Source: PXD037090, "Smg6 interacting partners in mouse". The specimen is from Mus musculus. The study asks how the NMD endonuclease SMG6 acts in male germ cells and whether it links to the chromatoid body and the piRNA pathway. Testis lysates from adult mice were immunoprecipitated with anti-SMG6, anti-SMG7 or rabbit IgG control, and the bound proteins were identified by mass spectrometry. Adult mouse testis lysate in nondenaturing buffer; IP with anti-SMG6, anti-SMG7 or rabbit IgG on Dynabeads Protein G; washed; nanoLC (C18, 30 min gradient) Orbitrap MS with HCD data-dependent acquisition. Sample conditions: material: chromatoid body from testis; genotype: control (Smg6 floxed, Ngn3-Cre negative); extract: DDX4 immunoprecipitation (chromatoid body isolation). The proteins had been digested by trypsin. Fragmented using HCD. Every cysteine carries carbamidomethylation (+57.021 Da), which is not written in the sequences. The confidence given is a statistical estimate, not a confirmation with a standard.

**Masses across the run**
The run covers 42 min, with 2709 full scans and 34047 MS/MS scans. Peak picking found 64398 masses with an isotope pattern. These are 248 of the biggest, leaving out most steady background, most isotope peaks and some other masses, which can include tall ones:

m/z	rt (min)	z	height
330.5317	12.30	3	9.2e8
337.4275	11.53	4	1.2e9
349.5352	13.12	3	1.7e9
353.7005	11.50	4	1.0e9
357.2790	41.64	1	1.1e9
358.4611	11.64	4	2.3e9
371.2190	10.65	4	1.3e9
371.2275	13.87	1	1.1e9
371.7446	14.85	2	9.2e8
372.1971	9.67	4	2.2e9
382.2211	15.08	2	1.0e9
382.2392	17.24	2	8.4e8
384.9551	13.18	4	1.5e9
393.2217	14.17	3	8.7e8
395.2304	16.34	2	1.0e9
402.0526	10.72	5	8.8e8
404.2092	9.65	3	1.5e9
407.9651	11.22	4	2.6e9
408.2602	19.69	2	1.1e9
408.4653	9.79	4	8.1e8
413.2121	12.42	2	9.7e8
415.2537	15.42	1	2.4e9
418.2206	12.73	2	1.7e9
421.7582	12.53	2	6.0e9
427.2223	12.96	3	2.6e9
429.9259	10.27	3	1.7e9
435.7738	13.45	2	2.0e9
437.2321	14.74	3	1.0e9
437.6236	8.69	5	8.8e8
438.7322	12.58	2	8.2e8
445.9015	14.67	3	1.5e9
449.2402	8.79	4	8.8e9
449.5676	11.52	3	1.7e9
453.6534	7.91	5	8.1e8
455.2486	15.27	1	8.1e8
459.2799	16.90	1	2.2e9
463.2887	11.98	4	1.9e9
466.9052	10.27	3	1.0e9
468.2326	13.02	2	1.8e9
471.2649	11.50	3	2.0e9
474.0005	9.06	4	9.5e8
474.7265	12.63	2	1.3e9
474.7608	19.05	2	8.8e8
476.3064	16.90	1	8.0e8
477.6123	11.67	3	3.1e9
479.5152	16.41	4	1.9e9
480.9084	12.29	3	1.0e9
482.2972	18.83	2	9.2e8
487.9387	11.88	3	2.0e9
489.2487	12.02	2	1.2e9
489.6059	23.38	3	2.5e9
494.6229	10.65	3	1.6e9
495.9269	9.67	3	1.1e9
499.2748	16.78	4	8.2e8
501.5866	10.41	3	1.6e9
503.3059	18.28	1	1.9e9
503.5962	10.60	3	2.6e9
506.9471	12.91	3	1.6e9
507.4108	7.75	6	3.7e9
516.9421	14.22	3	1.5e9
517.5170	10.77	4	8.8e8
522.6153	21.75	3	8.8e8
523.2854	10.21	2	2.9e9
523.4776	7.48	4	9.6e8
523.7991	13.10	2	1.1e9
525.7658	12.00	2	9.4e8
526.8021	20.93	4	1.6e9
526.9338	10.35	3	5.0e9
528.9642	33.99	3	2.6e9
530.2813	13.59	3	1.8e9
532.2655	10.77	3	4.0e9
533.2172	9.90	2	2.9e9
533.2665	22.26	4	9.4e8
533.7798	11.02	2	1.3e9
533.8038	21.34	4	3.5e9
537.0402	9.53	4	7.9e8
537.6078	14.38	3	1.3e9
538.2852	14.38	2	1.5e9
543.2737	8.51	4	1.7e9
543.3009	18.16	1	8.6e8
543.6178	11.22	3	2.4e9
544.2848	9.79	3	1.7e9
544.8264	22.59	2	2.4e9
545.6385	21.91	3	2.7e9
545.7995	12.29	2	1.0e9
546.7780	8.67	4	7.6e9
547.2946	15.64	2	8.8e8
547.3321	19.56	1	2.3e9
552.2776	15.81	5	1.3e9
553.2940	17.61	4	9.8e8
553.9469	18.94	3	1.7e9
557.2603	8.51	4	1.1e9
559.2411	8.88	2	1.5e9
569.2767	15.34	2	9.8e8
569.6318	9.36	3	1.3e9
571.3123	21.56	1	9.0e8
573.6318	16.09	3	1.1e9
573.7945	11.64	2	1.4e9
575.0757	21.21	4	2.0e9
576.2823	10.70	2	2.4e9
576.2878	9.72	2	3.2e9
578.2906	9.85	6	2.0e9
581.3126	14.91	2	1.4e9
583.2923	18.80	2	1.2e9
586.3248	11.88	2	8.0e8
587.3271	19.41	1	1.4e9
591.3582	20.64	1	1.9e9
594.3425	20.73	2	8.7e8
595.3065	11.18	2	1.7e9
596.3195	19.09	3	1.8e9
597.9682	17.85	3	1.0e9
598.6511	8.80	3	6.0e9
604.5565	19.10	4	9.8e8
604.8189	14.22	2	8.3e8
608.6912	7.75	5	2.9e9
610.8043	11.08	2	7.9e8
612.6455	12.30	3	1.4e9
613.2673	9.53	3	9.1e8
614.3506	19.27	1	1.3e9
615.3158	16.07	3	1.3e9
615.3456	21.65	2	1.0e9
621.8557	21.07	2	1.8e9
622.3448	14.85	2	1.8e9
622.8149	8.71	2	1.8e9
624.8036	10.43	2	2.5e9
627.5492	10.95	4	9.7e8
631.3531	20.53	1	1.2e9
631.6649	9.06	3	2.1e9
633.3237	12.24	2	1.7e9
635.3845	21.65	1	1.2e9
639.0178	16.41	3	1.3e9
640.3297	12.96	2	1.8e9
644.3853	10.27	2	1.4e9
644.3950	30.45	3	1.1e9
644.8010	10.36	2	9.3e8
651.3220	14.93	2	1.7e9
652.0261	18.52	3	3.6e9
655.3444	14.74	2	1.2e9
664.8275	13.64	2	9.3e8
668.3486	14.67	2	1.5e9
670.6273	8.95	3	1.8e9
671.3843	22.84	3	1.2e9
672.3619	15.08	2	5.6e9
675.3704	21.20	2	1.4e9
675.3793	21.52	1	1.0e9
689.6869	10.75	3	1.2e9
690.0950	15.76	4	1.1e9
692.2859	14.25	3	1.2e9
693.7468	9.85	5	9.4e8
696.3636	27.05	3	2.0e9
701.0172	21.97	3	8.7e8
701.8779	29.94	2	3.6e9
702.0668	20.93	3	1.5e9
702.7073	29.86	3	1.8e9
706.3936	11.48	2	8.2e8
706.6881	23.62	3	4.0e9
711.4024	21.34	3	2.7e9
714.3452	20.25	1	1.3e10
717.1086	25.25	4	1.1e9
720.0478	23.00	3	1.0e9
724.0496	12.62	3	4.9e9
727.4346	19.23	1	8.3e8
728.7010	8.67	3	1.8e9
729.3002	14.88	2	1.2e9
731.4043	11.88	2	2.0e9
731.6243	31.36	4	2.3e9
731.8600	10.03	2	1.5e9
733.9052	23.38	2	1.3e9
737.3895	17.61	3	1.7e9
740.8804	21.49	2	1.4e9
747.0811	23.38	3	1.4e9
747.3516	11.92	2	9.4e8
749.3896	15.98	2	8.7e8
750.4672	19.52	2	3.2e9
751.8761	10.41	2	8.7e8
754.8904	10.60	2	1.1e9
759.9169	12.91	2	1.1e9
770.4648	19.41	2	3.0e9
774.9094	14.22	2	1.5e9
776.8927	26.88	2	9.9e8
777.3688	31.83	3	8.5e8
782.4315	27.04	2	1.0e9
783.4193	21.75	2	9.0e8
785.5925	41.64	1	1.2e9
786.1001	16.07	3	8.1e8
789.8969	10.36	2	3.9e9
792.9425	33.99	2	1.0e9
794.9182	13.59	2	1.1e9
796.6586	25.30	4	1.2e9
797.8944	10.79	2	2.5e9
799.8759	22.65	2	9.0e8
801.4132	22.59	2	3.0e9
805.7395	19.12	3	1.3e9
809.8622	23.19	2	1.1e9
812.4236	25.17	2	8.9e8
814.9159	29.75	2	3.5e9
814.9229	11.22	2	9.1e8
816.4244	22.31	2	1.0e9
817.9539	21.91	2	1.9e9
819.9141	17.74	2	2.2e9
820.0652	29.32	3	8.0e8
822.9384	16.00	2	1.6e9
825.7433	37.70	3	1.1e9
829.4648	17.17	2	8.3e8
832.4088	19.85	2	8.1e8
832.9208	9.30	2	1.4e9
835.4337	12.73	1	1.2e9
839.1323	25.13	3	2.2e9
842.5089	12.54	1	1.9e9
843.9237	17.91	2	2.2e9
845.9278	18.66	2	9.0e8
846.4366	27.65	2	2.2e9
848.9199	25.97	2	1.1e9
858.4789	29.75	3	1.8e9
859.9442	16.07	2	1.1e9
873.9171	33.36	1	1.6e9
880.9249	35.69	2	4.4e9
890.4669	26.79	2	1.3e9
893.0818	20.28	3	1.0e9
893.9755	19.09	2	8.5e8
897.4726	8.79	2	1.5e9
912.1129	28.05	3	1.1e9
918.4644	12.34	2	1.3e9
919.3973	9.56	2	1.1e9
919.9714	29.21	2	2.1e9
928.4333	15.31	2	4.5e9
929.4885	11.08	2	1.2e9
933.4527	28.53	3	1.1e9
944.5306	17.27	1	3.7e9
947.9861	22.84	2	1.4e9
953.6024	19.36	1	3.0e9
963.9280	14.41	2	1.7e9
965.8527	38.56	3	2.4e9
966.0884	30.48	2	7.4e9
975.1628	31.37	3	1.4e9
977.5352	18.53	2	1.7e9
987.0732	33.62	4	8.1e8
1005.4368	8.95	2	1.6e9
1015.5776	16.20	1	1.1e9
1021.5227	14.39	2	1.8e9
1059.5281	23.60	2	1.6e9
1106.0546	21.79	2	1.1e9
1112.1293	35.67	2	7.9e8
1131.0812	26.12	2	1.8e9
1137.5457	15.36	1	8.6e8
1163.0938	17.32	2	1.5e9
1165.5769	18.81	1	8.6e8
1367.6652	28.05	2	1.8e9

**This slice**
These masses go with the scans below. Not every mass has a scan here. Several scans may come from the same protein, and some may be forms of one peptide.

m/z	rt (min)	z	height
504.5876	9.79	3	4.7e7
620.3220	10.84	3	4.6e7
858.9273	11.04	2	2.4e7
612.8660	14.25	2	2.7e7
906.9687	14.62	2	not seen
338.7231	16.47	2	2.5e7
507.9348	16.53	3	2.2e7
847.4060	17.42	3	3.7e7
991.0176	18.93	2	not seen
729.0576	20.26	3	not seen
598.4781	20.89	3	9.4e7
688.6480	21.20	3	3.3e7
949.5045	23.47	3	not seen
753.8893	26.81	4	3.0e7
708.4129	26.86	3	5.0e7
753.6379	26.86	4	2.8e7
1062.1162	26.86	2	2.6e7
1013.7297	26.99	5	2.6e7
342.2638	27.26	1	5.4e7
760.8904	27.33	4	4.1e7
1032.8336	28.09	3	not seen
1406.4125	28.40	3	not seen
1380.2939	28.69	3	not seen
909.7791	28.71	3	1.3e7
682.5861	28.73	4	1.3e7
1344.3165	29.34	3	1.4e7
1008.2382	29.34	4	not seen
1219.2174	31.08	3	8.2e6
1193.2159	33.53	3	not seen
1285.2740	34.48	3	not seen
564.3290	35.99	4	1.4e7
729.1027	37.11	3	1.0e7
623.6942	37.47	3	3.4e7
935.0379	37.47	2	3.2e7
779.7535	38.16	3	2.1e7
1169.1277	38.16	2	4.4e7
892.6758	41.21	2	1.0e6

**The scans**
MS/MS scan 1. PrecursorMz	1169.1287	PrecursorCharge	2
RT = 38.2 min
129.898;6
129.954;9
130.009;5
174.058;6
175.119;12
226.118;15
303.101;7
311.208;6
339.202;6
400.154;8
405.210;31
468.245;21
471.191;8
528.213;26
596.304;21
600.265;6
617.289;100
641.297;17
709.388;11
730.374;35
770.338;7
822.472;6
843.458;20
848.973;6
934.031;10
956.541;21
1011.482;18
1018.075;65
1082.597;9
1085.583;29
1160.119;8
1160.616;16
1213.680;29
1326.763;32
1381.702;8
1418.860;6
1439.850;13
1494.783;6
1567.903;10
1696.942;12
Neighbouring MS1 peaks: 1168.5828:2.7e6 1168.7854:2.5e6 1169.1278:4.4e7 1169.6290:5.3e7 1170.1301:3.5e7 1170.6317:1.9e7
Potential peptides:
1. [Acetyl]-MEPAGLEQILKELLLPDTER 0.90
Protein: Importin-4 (Ipo4, Q8VI75)
Peak annotations:
617.289: y5
1018.075: y18(2+)
730.374: y6
1326.763: y11
405.210: y3
1085.583: y9
1213.680: y10
528.213: b5
468.245: int(PAGLE)
956.541: y8
596.304: int(PAGLEQ)
843.458: y7
1011.482: b9
641.297: b6
1160.616: precursor-NH3(2+)
226.118: int(PAG)
1439.850: y12
175.119: y1
1696.942: y14
1567.903: y13
934.031: y16(2+)
1082.597: y19(2+)
1160.119: precursor-H2O(2+)
400.154: b3
1381.702: b12
471.191: b4
770.338: b7
303.101: b2
848.973: y14(2+)
339.202: int(PAGL)
600.265: y5-NH3
1494.783: b13
174.058: b1

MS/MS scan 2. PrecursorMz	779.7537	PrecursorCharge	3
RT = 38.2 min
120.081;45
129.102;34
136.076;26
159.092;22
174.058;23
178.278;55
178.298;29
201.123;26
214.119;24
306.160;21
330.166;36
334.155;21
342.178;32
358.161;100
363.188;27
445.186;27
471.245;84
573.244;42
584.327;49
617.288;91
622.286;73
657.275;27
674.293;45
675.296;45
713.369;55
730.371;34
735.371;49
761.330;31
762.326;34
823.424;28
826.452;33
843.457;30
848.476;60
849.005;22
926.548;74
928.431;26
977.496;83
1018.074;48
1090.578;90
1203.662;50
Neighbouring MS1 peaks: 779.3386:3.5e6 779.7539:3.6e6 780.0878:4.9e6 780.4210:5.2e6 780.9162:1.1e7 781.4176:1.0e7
The same neutral mass as scan 1, in a different charge state and at about the same time. Recurring here: that scan's b1, y5, y6, y7 and y18(2+).
Potential peptides:
1. [Acetyl]-MEPAGLEQILKELLLPDTER 0.90
Protein: Importin-4 (Ipo4, Q8VI75)
Peak annotations:
617.288: y5
1018.074: y18(2+)
730.371: y6
843.457: y7
174.058: b1

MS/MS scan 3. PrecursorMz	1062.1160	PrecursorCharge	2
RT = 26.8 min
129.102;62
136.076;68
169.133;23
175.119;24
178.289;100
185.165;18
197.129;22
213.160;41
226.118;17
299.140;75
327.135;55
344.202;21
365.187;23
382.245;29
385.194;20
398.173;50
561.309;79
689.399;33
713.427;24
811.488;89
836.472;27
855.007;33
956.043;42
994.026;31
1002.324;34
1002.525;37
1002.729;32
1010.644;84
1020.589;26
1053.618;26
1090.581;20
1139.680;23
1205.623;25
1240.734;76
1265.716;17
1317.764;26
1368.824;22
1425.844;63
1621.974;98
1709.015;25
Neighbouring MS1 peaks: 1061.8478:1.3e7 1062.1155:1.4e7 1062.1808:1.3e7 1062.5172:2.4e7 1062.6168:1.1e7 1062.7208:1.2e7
Potential peptides:
1. VLMASPVGKTEPQVLATLLR 0.99
Protein: Importin-4 (Ipo4, Q8VI75)
Peak annotations:
1621.974: y15
811.488: y15(2+)
1010.644: y9
1240.734: y11
1425.844: y13
956.043: y18(2+)
213.160: b2
855.007: y16(2+)
382.245: int(PVGK)
1053.618: precursor-NH3(2+)
1709.015: y16
175.119: y1
713.427: y13(2+)
169.133: int(PV-CO)
1139.680: y10
197.129: int(PV)
1368.824: y12
344.202: b3
185.165: a2
226.118: int(PQ)

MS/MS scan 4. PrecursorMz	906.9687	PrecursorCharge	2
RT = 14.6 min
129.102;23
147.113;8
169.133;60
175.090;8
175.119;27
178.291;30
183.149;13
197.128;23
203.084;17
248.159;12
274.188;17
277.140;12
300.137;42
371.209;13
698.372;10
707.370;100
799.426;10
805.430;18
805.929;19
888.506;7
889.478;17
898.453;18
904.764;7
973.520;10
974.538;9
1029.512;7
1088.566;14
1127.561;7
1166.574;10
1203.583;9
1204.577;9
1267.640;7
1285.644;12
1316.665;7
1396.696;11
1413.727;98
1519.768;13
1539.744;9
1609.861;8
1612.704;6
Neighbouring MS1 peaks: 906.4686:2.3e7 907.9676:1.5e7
Potential peptides:
1. MAPVPLDDSNRPASLTK via the M+1 peak 0.90
Protein: Bcl-2-associated transcription factor 1 (Bclaf1, Q8K019)
Peak annotations:
707.370: y13(2+)
1413.727: y13
169.133: int(PV-CO)
300.137: b3
129.102: y1-H2O
197.128: int(PV)
805.929: y15(2+) 13C
805.430: y15(2+)
203.084: b2
1088.566: y10
248.159: y2
1396.696: y13-NH3
1204.577: y11 13C
1203.583: y11
175.090: a2
1609.861: y15
147.113: y1
1316.665: y12

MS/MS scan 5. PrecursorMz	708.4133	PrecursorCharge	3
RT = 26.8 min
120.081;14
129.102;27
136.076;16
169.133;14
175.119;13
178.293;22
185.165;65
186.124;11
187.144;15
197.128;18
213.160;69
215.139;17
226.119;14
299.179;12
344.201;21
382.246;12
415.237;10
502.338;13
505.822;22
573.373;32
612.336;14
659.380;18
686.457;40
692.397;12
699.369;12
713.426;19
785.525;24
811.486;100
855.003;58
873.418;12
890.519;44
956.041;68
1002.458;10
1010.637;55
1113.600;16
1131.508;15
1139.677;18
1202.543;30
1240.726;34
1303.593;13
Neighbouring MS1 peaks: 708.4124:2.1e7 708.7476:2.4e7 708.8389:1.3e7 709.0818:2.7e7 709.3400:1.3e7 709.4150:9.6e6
The same neutral mass as scan 3, in a different charge state and at about the same time. The peaks in common include that scan's y1, y9, y10, y11, y13(2+), y15(2+), y16(2+) and y18(2+).
Potential peptides:
1. VLMASPVGKTEPQVLATLLR 0.99
Protein: Importin-4 (Ipo4, Q8VI75)
Peak annotations:
811.486: y15(2+)
213.160: b2
956.041: y18(2+)
185.165: a2
855.003: y16(2+)
1010.637: y9
890.519: y17(2+)
686.457: y6
1240.726: y11
573.373: y5
785.525: y7
505.822: y9(2+)
344.201: b3
713.426: y13(2+)
197.128: int(PV)
1139.677: y10
215.139: int(TL)
1113.600: b11
187.144: int(TL-CO)
169.133: int(PV-CO)
612.336: int(PVGKTE)
226.119: int(PQ)
502.338: y4
175.119: y1
382.246: int(PVGK)
186.124: int(GK)
415.237: b4

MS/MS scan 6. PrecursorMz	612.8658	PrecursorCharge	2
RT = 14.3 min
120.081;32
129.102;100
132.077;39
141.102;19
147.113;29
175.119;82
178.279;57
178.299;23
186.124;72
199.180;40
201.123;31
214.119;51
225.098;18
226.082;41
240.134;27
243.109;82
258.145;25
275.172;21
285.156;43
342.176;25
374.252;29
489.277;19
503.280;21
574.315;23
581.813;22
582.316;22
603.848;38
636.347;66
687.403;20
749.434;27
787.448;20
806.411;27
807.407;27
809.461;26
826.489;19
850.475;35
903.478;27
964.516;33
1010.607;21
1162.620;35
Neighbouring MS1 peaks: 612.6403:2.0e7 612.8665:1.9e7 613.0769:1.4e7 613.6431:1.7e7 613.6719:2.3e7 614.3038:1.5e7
Potential peptides:
1. NVALGEPLRVR via the M+1 peak 0.70
2. another sequence or form 0.30
Protein: Importin-4 (Ipo4, Q8VI75), if the peptide is right
Peak annotations:
175.119: y1
186.124: a2
214.119: b2
285.156: b3
603.848: precursor-NH3(2+)
809.461: y7-NH3
1010.607: y9
826.489: y7

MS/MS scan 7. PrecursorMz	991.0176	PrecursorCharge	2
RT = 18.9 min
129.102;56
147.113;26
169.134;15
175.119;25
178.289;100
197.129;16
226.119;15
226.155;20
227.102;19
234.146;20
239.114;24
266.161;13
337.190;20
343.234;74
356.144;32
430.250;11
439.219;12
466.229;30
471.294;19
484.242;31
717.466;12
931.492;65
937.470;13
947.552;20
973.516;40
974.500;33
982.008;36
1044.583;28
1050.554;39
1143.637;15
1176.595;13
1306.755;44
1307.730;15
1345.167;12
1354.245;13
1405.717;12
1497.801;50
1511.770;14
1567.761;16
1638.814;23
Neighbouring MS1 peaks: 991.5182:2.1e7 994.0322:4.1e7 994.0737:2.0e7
Potential peptides:
1. KPEEPQEVLPFSEGAPVK 0.99
Protein: Acrosomal protein KIAA1210 (Kiaa1210, E9Q0C6)
Peak annotations:
343.234: y3
931.492: y9
129.102: y1-H2O
1497.801: y14
1050.554: b9
982.008: precursor-H2O(2+)
356.144: int(PEE)
484.242: b4
466.229: b4-H2O
1044.583: y10
147.113: y1
1638.814: b15
337.190: b3-H2O
226.155: b2
471.294: y5
227.102: int(PE)
1567.761: b14
197.129: int(PV)
1143.637: y11
226.119: int(PQ)
169.134: int(PV-CO)
937.470: b8

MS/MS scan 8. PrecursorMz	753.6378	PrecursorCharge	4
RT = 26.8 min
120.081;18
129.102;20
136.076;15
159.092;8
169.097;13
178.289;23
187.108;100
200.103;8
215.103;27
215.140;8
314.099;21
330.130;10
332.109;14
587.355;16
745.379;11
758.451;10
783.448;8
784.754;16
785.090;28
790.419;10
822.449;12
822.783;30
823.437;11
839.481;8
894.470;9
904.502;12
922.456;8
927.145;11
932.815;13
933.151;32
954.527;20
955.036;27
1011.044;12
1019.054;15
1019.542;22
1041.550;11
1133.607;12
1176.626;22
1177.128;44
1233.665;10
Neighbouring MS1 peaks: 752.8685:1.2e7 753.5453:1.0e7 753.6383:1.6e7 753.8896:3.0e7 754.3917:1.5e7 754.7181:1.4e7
Potential peptides:
1. DVDSEISDLETEIEN[Deamidated]KKGHIITLQQR 0.75
2. DVDSEISDLETEIENKKGHIITLQQR via the M+1 peak 0.10
Protein: Structural maintenance of chromosomes protein 6 (Smc6, Q924W5)
Peak annotations (best match):
187.108: a2
1177.128: y20(2+)
933.151: y24(3+)
822.783: y21(3+)
785.090: y20(3+)
955.036: y16(2+)
215.103: b2
1019.542: y17(2+)
314.099: int(DSE-H2O)
332.109: int(DSE)
1133.607: y19(2+)
904.502: y15(2+)
1011.044: y17-NH3(2+)
330.130: b3
758.451: y6
1233.665: y21(2+)
783.448: y13(2+)
215.140: int(IT)

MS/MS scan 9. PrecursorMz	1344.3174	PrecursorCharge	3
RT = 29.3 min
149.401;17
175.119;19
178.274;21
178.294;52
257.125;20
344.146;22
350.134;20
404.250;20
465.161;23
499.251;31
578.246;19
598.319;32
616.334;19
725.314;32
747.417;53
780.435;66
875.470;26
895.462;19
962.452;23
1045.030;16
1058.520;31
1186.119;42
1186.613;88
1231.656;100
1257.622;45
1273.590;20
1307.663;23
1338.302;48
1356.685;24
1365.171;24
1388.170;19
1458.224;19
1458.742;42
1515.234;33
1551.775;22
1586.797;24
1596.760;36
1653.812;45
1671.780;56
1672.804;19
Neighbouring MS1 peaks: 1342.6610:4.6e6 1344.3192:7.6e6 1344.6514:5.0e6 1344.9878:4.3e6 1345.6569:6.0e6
Potential peptides:
1. LDDYAFLYNWDNEPKEDTTLQNLPMKQPFQLSR via the M+1 peak 0.90
Protein: Acrosomal protein KIAA1210 (Kiaa1210, E9Q0C6)
Peak annotations:
1231.656: y10
1186.613: y20(2+) 13C
747.417: y6
1338.302: precursor-NH3(3+)
1186.119: y20(2+)
1596.760: y26(2+)
1515.234: y25(2+)
725.314: b6
875.470: y7
1356.685: y23-NH3(2+)
1365.171: y23(2+)
1307.663: y22(2+)
465.161: int(DDYA)
344.146: b3
350.134: int(DYA)
578.246: b5
175.119: y1
1458.224: y24(2+)
616.334: y10(2+)

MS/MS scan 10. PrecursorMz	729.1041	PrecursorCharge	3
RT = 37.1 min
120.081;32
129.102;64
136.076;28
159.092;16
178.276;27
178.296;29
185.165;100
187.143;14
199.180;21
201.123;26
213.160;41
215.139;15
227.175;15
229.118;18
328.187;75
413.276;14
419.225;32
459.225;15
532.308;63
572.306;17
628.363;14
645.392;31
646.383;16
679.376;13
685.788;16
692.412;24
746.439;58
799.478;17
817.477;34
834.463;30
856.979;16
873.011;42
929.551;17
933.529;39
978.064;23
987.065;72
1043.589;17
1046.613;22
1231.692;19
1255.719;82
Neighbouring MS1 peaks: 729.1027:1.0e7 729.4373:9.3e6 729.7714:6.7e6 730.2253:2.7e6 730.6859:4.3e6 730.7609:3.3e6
Potential peptides:
1. VIDLFTIKPLDIATIISNAK 0.90
Protein: Transketolase-like protein 1 (Tktl1, Q99MX0)
Peak annotations:
185.165: a2
1255.719: b11
328.187: b3
987.065: y18(2+)
129.102: y1-H2O
532.308: y5
746.439: y7
873.011: y16(2+)
213.160: b2
817.477: y8
419.225: y4
120.081: imm(F)
645.392: y6
201.123: y2-NH3
692.412: y13(2+)
978.064: y18-H2O(2+)
199.180: int(II-CO)
229.118: int(ID)
929.551: y17(2+)
799.478: y15(2+)
215.139: int(TI)
227.175: int(II)
187.143: int(TI-CO)
628.363: b11(2+)

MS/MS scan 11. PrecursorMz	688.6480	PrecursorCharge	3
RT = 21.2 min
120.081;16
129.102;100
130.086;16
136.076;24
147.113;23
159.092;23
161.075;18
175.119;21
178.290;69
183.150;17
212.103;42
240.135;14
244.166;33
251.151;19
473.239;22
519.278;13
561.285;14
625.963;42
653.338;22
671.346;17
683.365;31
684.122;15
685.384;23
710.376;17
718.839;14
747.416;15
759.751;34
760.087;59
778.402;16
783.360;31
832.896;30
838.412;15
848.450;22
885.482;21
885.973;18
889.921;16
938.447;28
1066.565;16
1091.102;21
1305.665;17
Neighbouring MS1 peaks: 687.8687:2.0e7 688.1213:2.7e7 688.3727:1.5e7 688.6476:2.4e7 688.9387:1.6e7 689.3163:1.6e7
Potential peptides:
1. GMPNVEDAESWYGRPMPK 0.99
Protein: Transketolase-like protein 1 (Tktl1, Q99MX0)
Peak annotations:
129.102: y1-H2O
625.963: y16(3+)
244.166: y2
783.360: y13(2+)
832.896: y14(2+)
938.447: y16(2+)
136.076: imm(Y)
147.113: y1
685.384: y6
159.092: imm(W)
848.450: y7
161.075: a2
889.921: y15(2+)
130.086: y1-NH3
718.839: y12(2+)
561.285: y9(2+)

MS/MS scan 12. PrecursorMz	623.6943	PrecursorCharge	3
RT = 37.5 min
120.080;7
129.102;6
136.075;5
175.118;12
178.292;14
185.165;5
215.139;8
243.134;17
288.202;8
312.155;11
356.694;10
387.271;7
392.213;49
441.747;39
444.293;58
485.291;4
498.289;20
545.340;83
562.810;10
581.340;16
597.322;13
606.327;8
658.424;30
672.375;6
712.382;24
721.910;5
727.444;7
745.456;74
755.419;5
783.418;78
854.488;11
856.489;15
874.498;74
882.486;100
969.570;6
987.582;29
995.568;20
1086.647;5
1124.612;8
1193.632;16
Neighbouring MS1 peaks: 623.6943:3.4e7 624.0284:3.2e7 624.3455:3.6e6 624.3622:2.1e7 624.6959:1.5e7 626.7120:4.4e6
Potential peptides:
1. ERPVVMAVLESLTGVLR 0.99
Protein: Importin-4 (Ipo4, Q8VI75)
Peak annotations:
882.486: b8
545.340: y5
783.418: b7
745.456: y7
874.498: y8
444.293: y4
392.213: b7(2+)
441.747: b8(2+)
658.424: y6
987.582: y9
712.382: b6
498.289: b9(2+)
995.568: b9
243.134: int(LE)
1193.632: b11-H2O
581.340: b5
856.489: y8-H2O
597.322: b11-H2O(2+)
175.118: y1
854.488: a8
562.810: b10(2+)
356.694: b6(2+)
1124.612: b10
288.202: y2
606.327: b11(2+)
215.139: int(LT)
727.444: y7-H2O
387.271: y3
969.570: y9-H2O
1086.647: y10
755.419: a7
485.291: y9-H2O(2+)

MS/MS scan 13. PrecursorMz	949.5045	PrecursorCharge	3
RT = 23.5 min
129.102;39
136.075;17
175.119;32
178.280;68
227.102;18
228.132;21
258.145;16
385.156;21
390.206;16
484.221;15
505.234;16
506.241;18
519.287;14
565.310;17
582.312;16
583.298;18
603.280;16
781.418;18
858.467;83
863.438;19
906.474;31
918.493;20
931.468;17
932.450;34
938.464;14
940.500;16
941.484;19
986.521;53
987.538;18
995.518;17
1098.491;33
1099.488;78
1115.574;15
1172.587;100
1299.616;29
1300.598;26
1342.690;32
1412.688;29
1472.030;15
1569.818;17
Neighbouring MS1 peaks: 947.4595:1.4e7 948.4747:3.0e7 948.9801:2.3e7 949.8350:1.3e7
Potential peptides:
1. GHKEIINTIDGVGGLGIGEGAPEIVTGSR 0.90
Protein: Dynein axonemal assembly factor 10 (Dnaaf10, Q8BGF3)
Peak annotations:
1172.587: y12
858.467: y8
986.521: y10
175.119: y1
1342.690: y14
228.132: int(GGL)
781.418: b16(2+)
1569.818: y17
565.310: b5
258.145: int(VTG)
1115.574: y11
519.287: y5

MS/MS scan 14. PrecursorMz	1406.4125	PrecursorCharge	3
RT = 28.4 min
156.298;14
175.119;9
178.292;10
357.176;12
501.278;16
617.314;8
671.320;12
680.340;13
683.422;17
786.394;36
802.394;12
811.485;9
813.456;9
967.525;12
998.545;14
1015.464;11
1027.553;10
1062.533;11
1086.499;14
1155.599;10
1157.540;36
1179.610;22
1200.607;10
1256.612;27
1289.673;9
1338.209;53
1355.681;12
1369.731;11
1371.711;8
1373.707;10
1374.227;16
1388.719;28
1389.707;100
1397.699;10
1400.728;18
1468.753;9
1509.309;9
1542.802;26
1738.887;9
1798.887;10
Potential peptides:
1. INELTGIKESDTGLAPPALWDLAADKQTLQSEQPLQVAR 0.90
Protein: 26S proteasome regulatory subunit 7 (Psmc2, P46471)
Peak annotations:
1338.209: y24(2+)
1542.802: b15
1400.728: precursor-NH3(3+)
683.422: y6
998.545: b9
680.340: int(PPALWD)
671.320: b13-NH3(2+)
357.176: b3
1369.731: y12
1200.607: b11
1155.599: y10
1027.553: y9
1373.707: y25(2+)
1738.887: y32(2+)
1289.673: y23(2+)
811.485: y7
1509.309: y28(2+)
175.119: y1
813.456: y14(2+)

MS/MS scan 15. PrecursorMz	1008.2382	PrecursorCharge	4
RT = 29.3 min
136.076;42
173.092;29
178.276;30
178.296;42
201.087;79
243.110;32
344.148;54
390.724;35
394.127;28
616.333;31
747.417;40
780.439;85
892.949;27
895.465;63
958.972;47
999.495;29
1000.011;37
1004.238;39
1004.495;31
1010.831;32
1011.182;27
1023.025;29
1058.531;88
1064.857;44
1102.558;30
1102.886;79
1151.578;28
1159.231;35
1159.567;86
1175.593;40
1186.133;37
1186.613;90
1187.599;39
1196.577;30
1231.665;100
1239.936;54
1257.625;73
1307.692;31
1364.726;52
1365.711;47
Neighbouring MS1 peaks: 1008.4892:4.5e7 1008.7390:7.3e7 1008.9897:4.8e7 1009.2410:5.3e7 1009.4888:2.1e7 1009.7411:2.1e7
Potential peptides:
1. LDDYAFLYNWDNEPKEDTTLQNLPMKQPFQLSR 0.90
Protein: Acrosomal protein KIAA1210 (Kiaa1210, E9Q0C6)
Peak annotations:
1231.665: y10
1102.886: y27(3+) 13C
344.148: b3
1064.857: y26(3+)
136.076: imm(Y)
747.417: y6
1186.133: y20(2+)
1000.011: y17-H2O(2+)
616.333: y10(2+)
1307.692: y22(2+)
1102.558: y27(3+)
394.127: int(DDY)
1151.578: y28(3+)

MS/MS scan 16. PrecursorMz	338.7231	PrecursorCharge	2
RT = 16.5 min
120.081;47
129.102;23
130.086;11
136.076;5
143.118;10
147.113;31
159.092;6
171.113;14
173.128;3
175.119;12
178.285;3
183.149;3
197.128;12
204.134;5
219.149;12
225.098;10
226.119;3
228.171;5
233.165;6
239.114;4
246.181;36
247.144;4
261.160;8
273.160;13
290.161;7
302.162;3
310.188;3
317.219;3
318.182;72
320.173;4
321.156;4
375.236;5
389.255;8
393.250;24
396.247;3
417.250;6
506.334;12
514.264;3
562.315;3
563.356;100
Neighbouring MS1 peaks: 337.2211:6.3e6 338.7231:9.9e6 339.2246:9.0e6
Potential peptides: no confident match

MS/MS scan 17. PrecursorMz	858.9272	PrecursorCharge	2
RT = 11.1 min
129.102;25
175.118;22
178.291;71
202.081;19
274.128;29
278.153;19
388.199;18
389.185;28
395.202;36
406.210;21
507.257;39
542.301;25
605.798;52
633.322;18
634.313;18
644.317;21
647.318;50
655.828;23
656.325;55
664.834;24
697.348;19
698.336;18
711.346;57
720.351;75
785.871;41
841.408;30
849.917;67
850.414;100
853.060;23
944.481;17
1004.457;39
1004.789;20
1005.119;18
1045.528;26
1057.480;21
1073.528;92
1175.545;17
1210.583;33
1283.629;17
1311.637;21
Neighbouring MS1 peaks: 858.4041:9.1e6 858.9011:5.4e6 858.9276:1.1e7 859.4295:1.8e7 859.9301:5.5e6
Potential peptides:
1. NSAIRPSAFEHTQMK 0.99
Protein: B-cell receptor-associated protein 29 (Bcap29, Q61334)
Peak annotations:
850.414: precursor-NH3(2+)
1073.528: b10
720.351: b13(2+)
849.917: precursor-H2O(2+)
711.346: b13-H2O(2+)
656.325: b12(2+)
605.798: b11(2+)
647.318: b12-H2O(2+)
785.871: b14(2+)
507.257: y4
1210.583: b11
389.185: y3-NH3
542.301: b5
129.102: y1-H2O
1311.637: b12
644.317: y5
406.210: y3
202.081: b2
278.153: y2
388.199: y3-H2O
1175.545: y10
944.481: b9

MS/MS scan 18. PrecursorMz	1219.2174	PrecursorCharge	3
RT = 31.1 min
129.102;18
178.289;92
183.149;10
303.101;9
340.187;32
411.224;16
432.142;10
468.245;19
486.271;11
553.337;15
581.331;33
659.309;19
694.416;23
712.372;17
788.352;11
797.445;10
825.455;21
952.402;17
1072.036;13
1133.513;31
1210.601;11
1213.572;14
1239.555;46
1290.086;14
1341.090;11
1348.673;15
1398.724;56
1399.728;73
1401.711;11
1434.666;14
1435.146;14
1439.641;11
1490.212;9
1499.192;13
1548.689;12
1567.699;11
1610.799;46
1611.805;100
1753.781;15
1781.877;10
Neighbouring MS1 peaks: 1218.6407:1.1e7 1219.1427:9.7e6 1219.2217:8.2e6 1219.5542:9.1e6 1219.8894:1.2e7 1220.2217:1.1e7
Potential peptides:
1. [Acetyl]-MEEKVESTTTPDGPCVVSVQETEKWMEEAMR 0.90
Protein: tRNA-specific adenosine deaminase 2 (Adat2, Q6P6J0)
Peak annotations:
1239.555: y21(2+)
1133.513: y19(2+)
659.309: b5
952.402: y7
1753.781: y14
1434.666: y25(2+)
1290.086: y22(2+)
1499.192: y26(2+)
1548.689: y27(2+)
1567.699: y12
788.352: b6
1439.641: y11
432.142: b3
303.101: b2

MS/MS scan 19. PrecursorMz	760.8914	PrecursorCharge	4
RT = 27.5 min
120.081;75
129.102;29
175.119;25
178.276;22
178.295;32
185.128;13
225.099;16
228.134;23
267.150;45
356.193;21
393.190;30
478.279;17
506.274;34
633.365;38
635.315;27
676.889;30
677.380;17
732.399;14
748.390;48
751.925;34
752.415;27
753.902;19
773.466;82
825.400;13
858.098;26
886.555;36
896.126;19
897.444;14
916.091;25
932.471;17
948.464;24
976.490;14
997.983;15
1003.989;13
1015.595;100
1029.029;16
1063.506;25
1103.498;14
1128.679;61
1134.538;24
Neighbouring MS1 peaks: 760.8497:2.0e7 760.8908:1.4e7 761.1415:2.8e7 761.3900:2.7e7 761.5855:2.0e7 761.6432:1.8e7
Potential peptides:
1. INQLSELADPLKDELNLADSEVDSQKR 0.90
Protein: Structural maintenance of chromosomes protein 6 (Smc6, Q924W5)
Peak annotations:
858.098: y23(3+)
175.119: y1
1063.506: y9
1134.538: y10
228.134: b2
356.193: b3
1029.029: y18(2+)
976.490: y26(3+)
732.399: y6

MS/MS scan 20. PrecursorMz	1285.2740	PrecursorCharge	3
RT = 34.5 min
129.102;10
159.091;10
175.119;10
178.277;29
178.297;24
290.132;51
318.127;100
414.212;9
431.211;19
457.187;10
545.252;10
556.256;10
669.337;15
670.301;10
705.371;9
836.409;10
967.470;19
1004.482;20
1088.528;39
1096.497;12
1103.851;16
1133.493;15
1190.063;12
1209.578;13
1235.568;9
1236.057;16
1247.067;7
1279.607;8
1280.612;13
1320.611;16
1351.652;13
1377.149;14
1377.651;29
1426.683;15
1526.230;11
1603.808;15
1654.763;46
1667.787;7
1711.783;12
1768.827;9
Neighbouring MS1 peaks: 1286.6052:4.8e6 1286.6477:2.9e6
Potential peptides:
1. MWINPCAQVIFDSDPAPKDTSGAAALEMMSQAMIR via the M+1 peak 0.98
Protein: RNA polymerase II-associated factor 1 homolog (Paf1, Q8K2T8)
Peak annotations:
318.127: b2
290.132: a2
1654.763: y31(2+)
1088.528: y21(2+)
1377.651: y26(2+) 13C
1004.482: y19(2+)
431.211: b3
1320.611: y25(2+)
1426.683: y27(2+)
669.337: int(PCAQVI)
1377.149: y26(2+)
1280.612: y11
1351.652: y12
1209.578: y10
1096.497: y9
1711.783: y32(2+)
1526.230: y29(2+)
457.187: int(PCAQ)
159.091: imm(W)
175.119: y1
836.409: y7
556.256: int(PCAQV)
545.252: b4
705.371: y6
414.212: int(WIN)
1247.067: y24(2+)
1667.787: y16

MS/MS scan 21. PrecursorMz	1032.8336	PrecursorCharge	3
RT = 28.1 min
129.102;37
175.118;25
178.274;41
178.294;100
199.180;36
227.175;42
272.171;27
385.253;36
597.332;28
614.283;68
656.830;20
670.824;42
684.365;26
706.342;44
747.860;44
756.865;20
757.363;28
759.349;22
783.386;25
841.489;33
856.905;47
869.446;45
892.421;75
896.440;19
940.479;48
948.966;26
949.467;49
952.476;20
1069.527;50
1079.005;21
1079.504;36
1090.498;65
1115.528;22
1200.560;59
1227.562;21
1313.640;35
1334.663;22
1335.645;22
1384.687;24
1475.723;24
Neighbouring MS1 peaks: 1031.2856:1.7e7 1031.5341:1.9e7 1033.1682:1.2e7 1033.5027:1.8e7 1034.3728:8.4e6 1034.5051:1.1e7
Potential peptides:
1. WRVSDDTVMHLATAEALMEAGQSPDLPR 0.99
Protein: ADP-ribosylhydrolase ARH1 (Adprh, P54923)
Peak annotations:
892.421: b16(2+)
614.283: b10(2+)
1090.498: b9
1200.560: y11
1069.527: y10
949.467: b17(2+) 13C
940.479: y9
856.905: b15(2+)
869.446: y8
747.860: b13-H2O(2+)
706.342: b12(2+)
670.824: b11(2+)
385.253: y3
1079.504: b19(2+) 13C
1313.640: y12
757.363: y14(2+)
597.332: y5
272.171: y2
948.966: b17(2+)
684.365: y6
783.386: b14-H2O(2+)
175.118: y1
1384.687: y13
759.349: b6
1079.005: b19(2+)
1227.562: b10
756.865: b13(2+)

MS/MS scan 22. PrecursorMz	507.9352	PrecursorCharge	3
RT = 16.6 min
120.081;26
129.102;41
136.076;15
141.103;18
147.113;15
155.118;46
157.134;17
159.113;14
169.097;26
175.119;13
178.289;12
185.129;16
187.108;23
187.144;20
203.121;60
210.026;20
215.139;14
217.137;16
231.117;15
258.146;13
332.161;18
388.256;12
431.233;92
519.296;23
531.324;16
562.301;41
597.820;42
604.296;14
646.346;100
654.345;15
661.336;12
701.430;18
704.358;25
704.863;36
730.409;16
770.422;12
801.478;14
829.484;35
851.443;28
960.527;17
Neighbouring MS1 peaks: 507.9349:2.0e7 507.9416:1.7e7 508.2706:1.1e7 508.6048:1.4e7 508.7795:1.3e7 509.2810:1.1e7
Potential peptides:
1. VMPAYMQAVKVER 0.99
Protein: Importin-4 (Ipo4, Q8VI75)
Peak annotations:
646.346: y11(2+)
431.233: y11(3+)
203.121: a2
597.820: y10(2+)
562.301: y9(2+)
829.484: y7
332.161: int(PAY)
701.430: y6
960.527: y8
531.324: y4
136.076: imm(Y)
231.117: b2
175.119: y1

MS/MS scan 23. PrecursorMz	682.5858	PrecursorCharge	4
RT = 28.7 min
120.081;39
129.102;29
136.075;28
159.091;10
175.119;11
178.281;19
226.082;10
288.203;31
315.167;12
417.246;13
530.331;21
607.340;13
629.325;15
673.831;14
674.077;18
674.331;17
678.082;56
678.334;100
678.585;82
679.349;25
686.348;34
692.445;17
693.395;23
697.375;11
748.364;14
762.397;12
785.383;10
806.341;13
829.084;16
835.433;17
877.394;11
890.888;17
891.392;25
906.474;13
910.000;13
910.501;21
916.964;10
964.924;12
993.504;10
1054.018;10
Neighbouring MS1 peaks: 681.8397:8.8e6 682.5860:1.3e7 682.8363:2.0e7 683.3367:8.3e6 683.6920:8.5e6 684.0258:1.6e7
Potential peptides:
1. ENLQHWSYFEKEWEKYLELR 0.90
Protein: ADP-ribosylhydrolase ARH1 (Adprh, P54923)
Peak annotations:
678.334: precursor-NH3(4+)
678.585: precursor-NH3(4+) 13C
678.082: precursor-H2O(4+)
120.081: imm(F)
288.203: y2
136.075: imm(Y)
693.395: y5
530.331: y4
835.433: y12(2+)
748.364: y16(3+)
417.246: y3
697.375: y10(2+)
175.119: y1
877.394: b7-H2O
226.082: b2-H2O
159.091: imm(W)
916.964: y13(2+)

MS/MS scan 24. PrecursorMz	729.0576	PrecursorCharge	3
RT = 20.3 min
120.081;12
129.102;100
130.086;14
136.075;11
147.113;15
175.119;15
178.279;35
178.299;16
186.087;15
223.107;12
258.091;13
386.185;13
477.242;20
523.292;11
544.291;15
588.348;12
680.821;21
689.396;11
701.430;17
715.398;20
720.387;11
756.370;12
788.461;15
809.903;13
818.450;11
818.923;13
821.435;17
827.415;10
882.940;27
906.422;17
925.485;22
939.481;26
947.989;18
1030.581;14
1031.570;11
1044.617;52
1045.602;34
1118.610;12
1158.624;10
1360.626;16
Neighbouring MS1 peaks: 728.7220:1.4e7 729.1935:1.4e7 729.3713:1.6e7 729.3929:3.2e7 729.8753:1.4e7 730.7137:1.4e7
Potential peptides:
1. IGMKNPDPCKPFVLISAAAR 0.90
Protein: Acrosomal protein KIAA1210 (Kiaa1210, E9Q0C6)
Peak annotations:
1044.617: y10
715.398: y13(2+)
701.430: y7
821.435: y15(2+)
175.119: y1
544.291: b5
386.185: int(PCK)
120.081: imm(F)
588.348: y6
756.370: b7

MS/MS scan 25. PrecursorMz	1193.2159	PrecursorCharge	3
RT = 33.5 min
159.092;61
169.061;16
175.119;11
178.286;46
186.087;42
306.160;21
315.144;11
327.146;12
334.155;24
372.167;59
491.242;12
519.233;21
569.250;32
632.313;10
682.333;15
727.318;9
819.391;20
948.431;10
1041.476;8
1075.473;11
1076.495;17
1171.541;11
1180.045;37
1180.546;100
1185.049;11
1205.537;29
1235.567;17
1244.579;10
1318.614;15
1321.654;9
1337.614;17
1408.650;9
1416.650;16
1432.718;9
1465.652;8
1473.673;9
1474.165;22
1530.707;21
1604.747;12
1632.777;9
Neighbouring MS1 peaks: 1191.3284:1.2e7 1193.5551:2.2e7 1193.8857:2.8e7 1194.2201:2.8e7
Potential peptides:
1. GQWFIDGTWQPLEEEESNLIEQEHLSCFR 0.99
Protein: DDHD domain containing 1 (Ddhd1, F8WIJ5)
Peak annotations:
1180.546: y19(2+) 13C
159.092: imm(W)
372.167: b3
186.087: b2
1180.045: y19(2+)
569.250: y4
1205.537: y9
334.155: int(WF)
1474.165: y24(2+) 13C
306.160: int(WF-CO)
519.233: b4
819.391: y6
1076.495: y8
1235.567: y20-NH3(2+)
169.061: b2-NH3
682.333: y5
1318.614: y10
491.242: a4
1171.541: y19-NH3(2+)
315.144: int(QW)
175.119: y1
948.431: y7
632.313: b5
1632.777: y13
1473.673: y24(2+)
727.318: int(PLEEEE)

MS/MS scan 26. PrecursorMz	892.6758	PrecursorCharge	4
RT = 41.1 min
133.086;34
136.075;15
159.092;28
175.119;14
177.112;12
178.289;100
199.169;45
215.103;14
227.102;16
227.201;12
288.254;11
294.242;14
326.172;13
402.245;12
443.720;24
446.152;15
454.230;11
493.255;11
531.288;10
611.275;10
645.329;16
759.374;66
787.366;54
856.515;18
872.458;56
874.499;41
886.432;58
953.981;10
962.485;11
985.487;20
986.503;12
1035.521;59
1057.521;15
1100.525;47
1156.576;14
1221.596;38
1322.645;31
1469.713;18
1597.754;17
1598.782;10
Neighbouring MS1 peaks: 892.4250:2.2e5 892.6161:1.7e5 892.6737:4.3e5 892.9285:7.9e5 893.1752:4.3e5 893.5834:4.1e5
Potential peptides: unidentified
Seems to contain ions of: TPEVTCVVVDVSQDDPEVQFTWYINNEQVR, 4+, precursor 892.43. Ions: y1 175.119, y3 402.245, y4 531.288, y5 645.329, y6 759.374, b7 787.366, y7 872.458, b8 886.432, y8 1035.521, b10 1100.525, y9 1221.596, y10 1322.645, y11 1469.713

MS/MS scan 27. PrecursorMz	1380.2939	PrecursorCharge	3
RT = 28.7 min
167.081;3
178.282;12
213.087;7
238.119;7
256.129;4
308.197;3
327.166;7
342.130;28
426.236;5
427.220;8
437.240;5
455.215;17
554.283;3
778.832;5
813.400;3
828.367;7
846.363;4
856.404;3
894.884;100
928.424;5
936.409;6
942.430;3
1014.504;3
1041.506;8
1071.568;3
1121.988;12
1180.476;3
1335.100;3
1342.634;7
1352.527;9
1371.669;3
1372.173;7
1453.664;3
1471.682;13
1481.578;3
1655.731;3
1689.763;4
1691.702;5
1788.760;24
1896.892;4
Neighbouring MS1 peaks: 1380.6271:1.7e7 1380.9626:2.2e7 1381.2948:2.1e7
Potential peptides:
1. LGLGIDEDEVTAEEPSAAVPDEIPPLEGDEDASRMEEVD 0.90
Protein: Heat shock protein HSP 90-beta (Hsp90ab1, P11499)
Peak annotations:
894.884: y16(2+)
342.130: int(PDE)
1788.760: y16
455.215: int(PDEI)
1471.682: b14
1121.988: y20(2+)
1352.527: y12
1041.506: b10
1342.634: b13
327.166: int(PSAA)
238.119: int(PSA-H2O)
213.087: int(PD)
936.409: y8
437.240: int(EIPP)
426.236: int(PSAAV)
1691.702: y15
256.129: int(PSA)
846.363: y15(2+)
1896.892: b19
942.430: b9
1180.476: y10
308.197: int(IPP)
1453.664: b14-H2O
813.400: b8
1481.578: y13

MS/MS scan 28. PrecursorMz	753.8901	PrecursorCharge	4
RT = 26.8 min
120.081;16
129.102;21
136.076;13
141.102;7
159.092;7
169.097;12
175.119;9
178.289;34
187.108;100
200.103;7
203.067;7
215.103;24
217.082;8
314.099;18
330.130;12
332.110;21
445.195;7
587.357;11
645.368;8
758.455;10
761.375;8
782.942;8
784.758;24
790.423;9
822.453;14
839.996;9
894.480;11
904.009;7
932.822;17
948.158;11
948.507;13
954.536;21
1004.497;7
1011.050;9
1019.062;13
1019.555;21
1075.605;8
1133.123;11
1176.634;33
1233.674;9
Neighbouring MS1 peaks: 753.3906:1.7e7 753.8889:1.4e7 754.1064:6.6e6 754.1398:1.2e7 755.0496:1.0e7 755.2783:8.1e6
Potential peptides:
1. DVDSEISDLETEIENKKGHIITLQQR via the M+2 peak 0.99
Protein: Structural maintenance of chromosomes protein 6 (Smc6, Q924W5)
Peak annotations:
187.108: a2
1176.634: y20(2+)
784.758: y20(3+)
215.103: b2
954.536: y16(2+)
332.110: int(DSE)
1019.555: y17(2+) 13C
314.099: int(DSE-H2O)
932.822: y24(3+)
822.453: y21(3+)
1019.062: y17(2+)
330.130: b3
894.480: y23(3+)
1133.123: y19(2+)
758.455: y6
175.119: y1
1075.605: y18(2+)
782.942: y13(2+)
645.368: y5
217.082: int(SE)
904.009: y15(2+)
203.067: int(DS)
445.195: int(DSEI)

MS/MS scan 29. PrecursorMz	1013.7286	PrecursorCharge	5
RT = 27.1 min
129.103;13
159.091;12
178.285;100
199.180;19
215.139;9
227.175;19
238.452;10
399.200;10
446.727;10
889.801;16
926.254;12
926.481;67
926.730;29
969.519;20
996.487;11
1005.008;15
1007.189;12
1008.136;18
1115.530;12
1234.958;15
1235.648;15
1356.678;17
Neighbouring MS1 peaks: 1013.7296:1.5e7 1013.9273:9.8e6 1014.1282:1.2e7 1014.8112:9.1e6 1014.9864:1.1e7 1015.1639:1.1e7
Potential peptides: no reliable match

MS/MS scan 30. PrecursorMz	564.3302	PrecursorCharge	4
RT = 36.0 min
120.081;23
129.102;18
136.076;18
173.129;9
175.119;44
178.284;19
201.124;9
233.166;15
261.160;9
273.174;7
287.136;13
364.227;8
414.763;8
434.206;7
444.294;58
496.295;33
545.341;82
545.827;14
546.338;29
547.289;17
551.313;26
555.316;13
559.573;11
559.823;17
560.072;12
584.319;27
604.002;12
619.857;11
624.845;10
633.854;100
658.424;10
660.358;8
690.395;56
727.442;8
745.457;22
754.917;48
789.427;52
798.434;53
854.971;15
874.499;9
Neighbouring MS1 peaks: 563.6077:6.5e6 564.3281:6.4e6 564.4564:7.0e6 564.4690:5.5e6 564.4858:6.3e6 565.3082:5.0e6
Potential peptides:
1. VERERPVVMAVLESLTGVLR via the M+1 peak 0.90
Protein: Importin-4 (Ipo4, Q8VI75)
Peak annotations:
633.854: b11(2+)
545.341: y5
444.294: y4
690.395: b12(2+)
798.434: b14(2+)
789.427: b14-H2O(2+)
754.917: b13(2+)
175.119: y1
584.319: b10(2+)
745.457: y7
559.823: precursor-NH3(4+)
854.971: b15(2+)
560.072: precursor-NH3(4+) 13C
604.002: b16(3+)
559.573: precursor-H2O(4+)
658.424: y6
624.845: b11-H2O(2+)
201.124: a2
874.499: y8
364.227: y7-H2O(2+)
727.442: y7-H2O
273.174: y5(2+)

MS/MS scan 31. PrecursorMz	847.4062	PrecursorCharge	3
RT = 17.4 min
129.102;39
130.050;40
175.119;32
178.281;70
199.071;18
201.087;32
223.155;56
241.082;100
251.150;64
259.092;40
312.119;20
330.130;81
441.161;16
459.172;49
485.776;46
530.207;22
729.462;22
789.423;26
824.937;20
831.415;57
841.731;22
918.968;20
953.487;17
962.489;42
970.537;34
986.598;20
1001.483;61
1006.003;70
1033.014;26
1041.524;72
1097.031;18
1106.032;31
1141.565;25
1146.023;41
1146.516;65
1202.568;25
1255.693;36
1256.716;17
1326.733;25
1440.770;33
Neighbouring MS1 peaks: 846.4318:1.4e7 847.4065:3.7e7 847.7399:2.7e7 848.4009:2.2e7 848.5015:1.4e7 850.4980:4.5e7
Potential peptides:
1. [Acetyl]-SEAEASSGMAHNAGPDEKTLQVLR 0.99
Protein: Transketolase-like protein 1 (Tktl1, Q99MX0)
Peak annotations:
241.082: b2-H2O
330.130: b3
1041.524: y20(2+)
1006.003: y19(2+)
459.172: b4
962.489: y18(2+)
130.050: b1
259.092: b2
1255.693: y11
1440.770: y13
201.087: int(EA)
175.119: y1
1033.014: y20-NH3(2+)
789.423: y14(2+)
1326.733: y12
1141.565: y22(2+)
729.462: y6
841.731: precursor-NH3(3+)
530.207: b5
824.937: y15(2+)
918.968: y17(2+)
312.119: b3-H2O
986.598: y8
1097.031: y21-H2O(2+)
953.487: y18-H2O(2+)
441.161: b4-H2O

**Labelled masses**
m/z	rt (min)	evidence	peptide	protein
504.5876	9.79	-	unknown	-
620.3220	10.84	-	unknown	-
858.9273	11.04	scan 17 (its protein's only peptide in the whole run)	NSAIRPSAFEHTQMK	Bcap29 (rests on one peptide)
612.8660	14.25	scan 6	NVALGEPLRVR via the M+1 peak (uncertain)	Ipo4, if the peptide is right
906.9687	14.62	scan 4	MAPVPLDDSNRPASLTK via the M+1 peak	Bclaf1
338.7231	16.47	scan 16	unknown	-
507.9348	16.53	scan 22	VMPAYMQAVKVER	Ipo4
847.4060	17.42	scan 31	[Acetyl]-SEAEASSGMAHNAGPDEKTLQVLR	Tktl1
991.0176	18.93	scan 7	KPEEPQEVLPFSEGAPVK	Kiaa1210
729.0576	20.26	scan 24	IGMKNPDPCKPFVLISAAAR	Kiaa1210
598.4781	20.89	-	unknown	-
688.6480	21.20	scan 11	GMPNVEDAESWYGRPMPK	Tktl1
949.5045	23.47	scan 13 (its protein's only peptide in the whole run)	GHKEIINTIDGVGGLGIGEGAPEIVTGSR	Dnaaf10 (rests on one peptide)
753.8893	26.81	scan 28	DVDSEISDLETEIENKKGHIITLQQR via the M+2 peak	Smc6
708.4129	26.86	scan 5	VLMASPVGKTEPQVLATLLR	Ipo4
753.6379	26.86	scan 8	DVDSEISDLETEIEN[Deamidated]KKGHIITLQQR (uncertain)	Smc6
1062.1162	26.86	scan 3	VLMASPVGKTEPQVLATLLR	Ipo4
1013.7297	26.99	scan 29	unknown	-
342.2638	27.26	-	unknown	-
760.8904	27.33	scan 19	INQLSELADPLKDELNLADSEVDSQKR	Smc6
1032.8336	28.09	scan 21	WRVSDDTVMHLATAEALMEAGQSPDLPR	Adprh
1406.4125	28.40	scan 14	INELTGIKESDTGLAPPALWDLAADKQTLQSEQPLQVAR	Psmc2
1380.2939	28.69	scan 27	LGLGIDEDEVTAEEPSAAVPDEIPPLEGDEDASRMEEVD	Hsp90ab1
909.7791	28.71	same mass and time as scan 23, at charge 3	ENLQHWSYFEKEWEKYLELR	Adprh
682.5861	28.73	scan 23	ENLQHWSYFEKEWEKYLELR	Adprh
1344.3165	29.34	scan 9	LDDYAFLYNWDNEPKEDTTLQNLPMKQPFQLSR via the M+1 peak	Kiaa1210
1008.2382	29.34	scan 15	LDDYAFLYNWDNEPKEDTTLQNLPMKQPFQLSR	Kiaa1210
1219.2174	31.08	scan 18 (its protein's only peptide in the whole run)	[Acetyl]-MEEKVESTTTPDGPCVVSVQETEKWMEEAMR	Adat2 (rests on one peptide)
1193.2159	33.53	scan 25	GQWFIDGTWQPLEEEESNLIEQEHLSCFR	Ddhd1
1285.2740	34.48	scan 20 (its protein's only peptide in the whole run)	MWINPCAQVIFDSDPAPKDTSGAAALEMMSQAMIR via the M+1 peak	Paf1 (rests on one peptide)
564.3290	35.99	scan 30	VERERPVVMAVLESLTGVLR via the M+1 peak	Ipo4
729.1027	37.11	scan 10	VIDLFTIKPLDIATIISNAK	Tktl1
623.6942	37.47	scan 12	ERPVVMAVLESLTGVLR	Ipo4
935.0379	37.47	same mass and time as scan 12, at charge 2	ERPVVMAVLESLTGVLR	Ipo4
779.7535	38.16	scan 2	[Acetyl]-MEPAGLEQILKELLLPDTER	Ipo4
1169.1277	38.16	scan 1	[Acetyl]-MEPAGLEQILKELLLPDTER	Ipo4
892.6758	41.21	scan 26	unknown	-

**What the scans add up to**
- Scans 1, 2, 3, 5, 12, 22 and 30: 5 peptides of Importin-4 (Ipo4, Q8VI75). These scans cover residues 1-20, 753-782 and 969-988 of its 1082 residues. Scan 6 may belong here too.
- Scans 7, 9, 15 and 24: 3 peptides of Acrosomal protein KIAA1210 (Kiaa1210, E9Q0C6). These scans cover residues 1278-1328 and 1515-1534 of its 1637 residues.
- Scans 8, 19 and 28: 2 peptides of Structural maintenance of chromosomes protein 6 (Smc6, Q924W5). These scans cover residues 669-694 and 793-819 of its 1097 residues.
- Scans 10, 11 and 31: 3 peptides of Transketolase-like protein 1 (Tktl1, Q99MX0). These scans cover residues 2-25, 220-237 and 504-523 of its 595 residues.
- Scans 21 and 23: 2 peptides of ADP-ribosylhydrolase ARH1 (Adprh, P54923). These scans cover residues 56-83 and 220-239 of its 362 residues.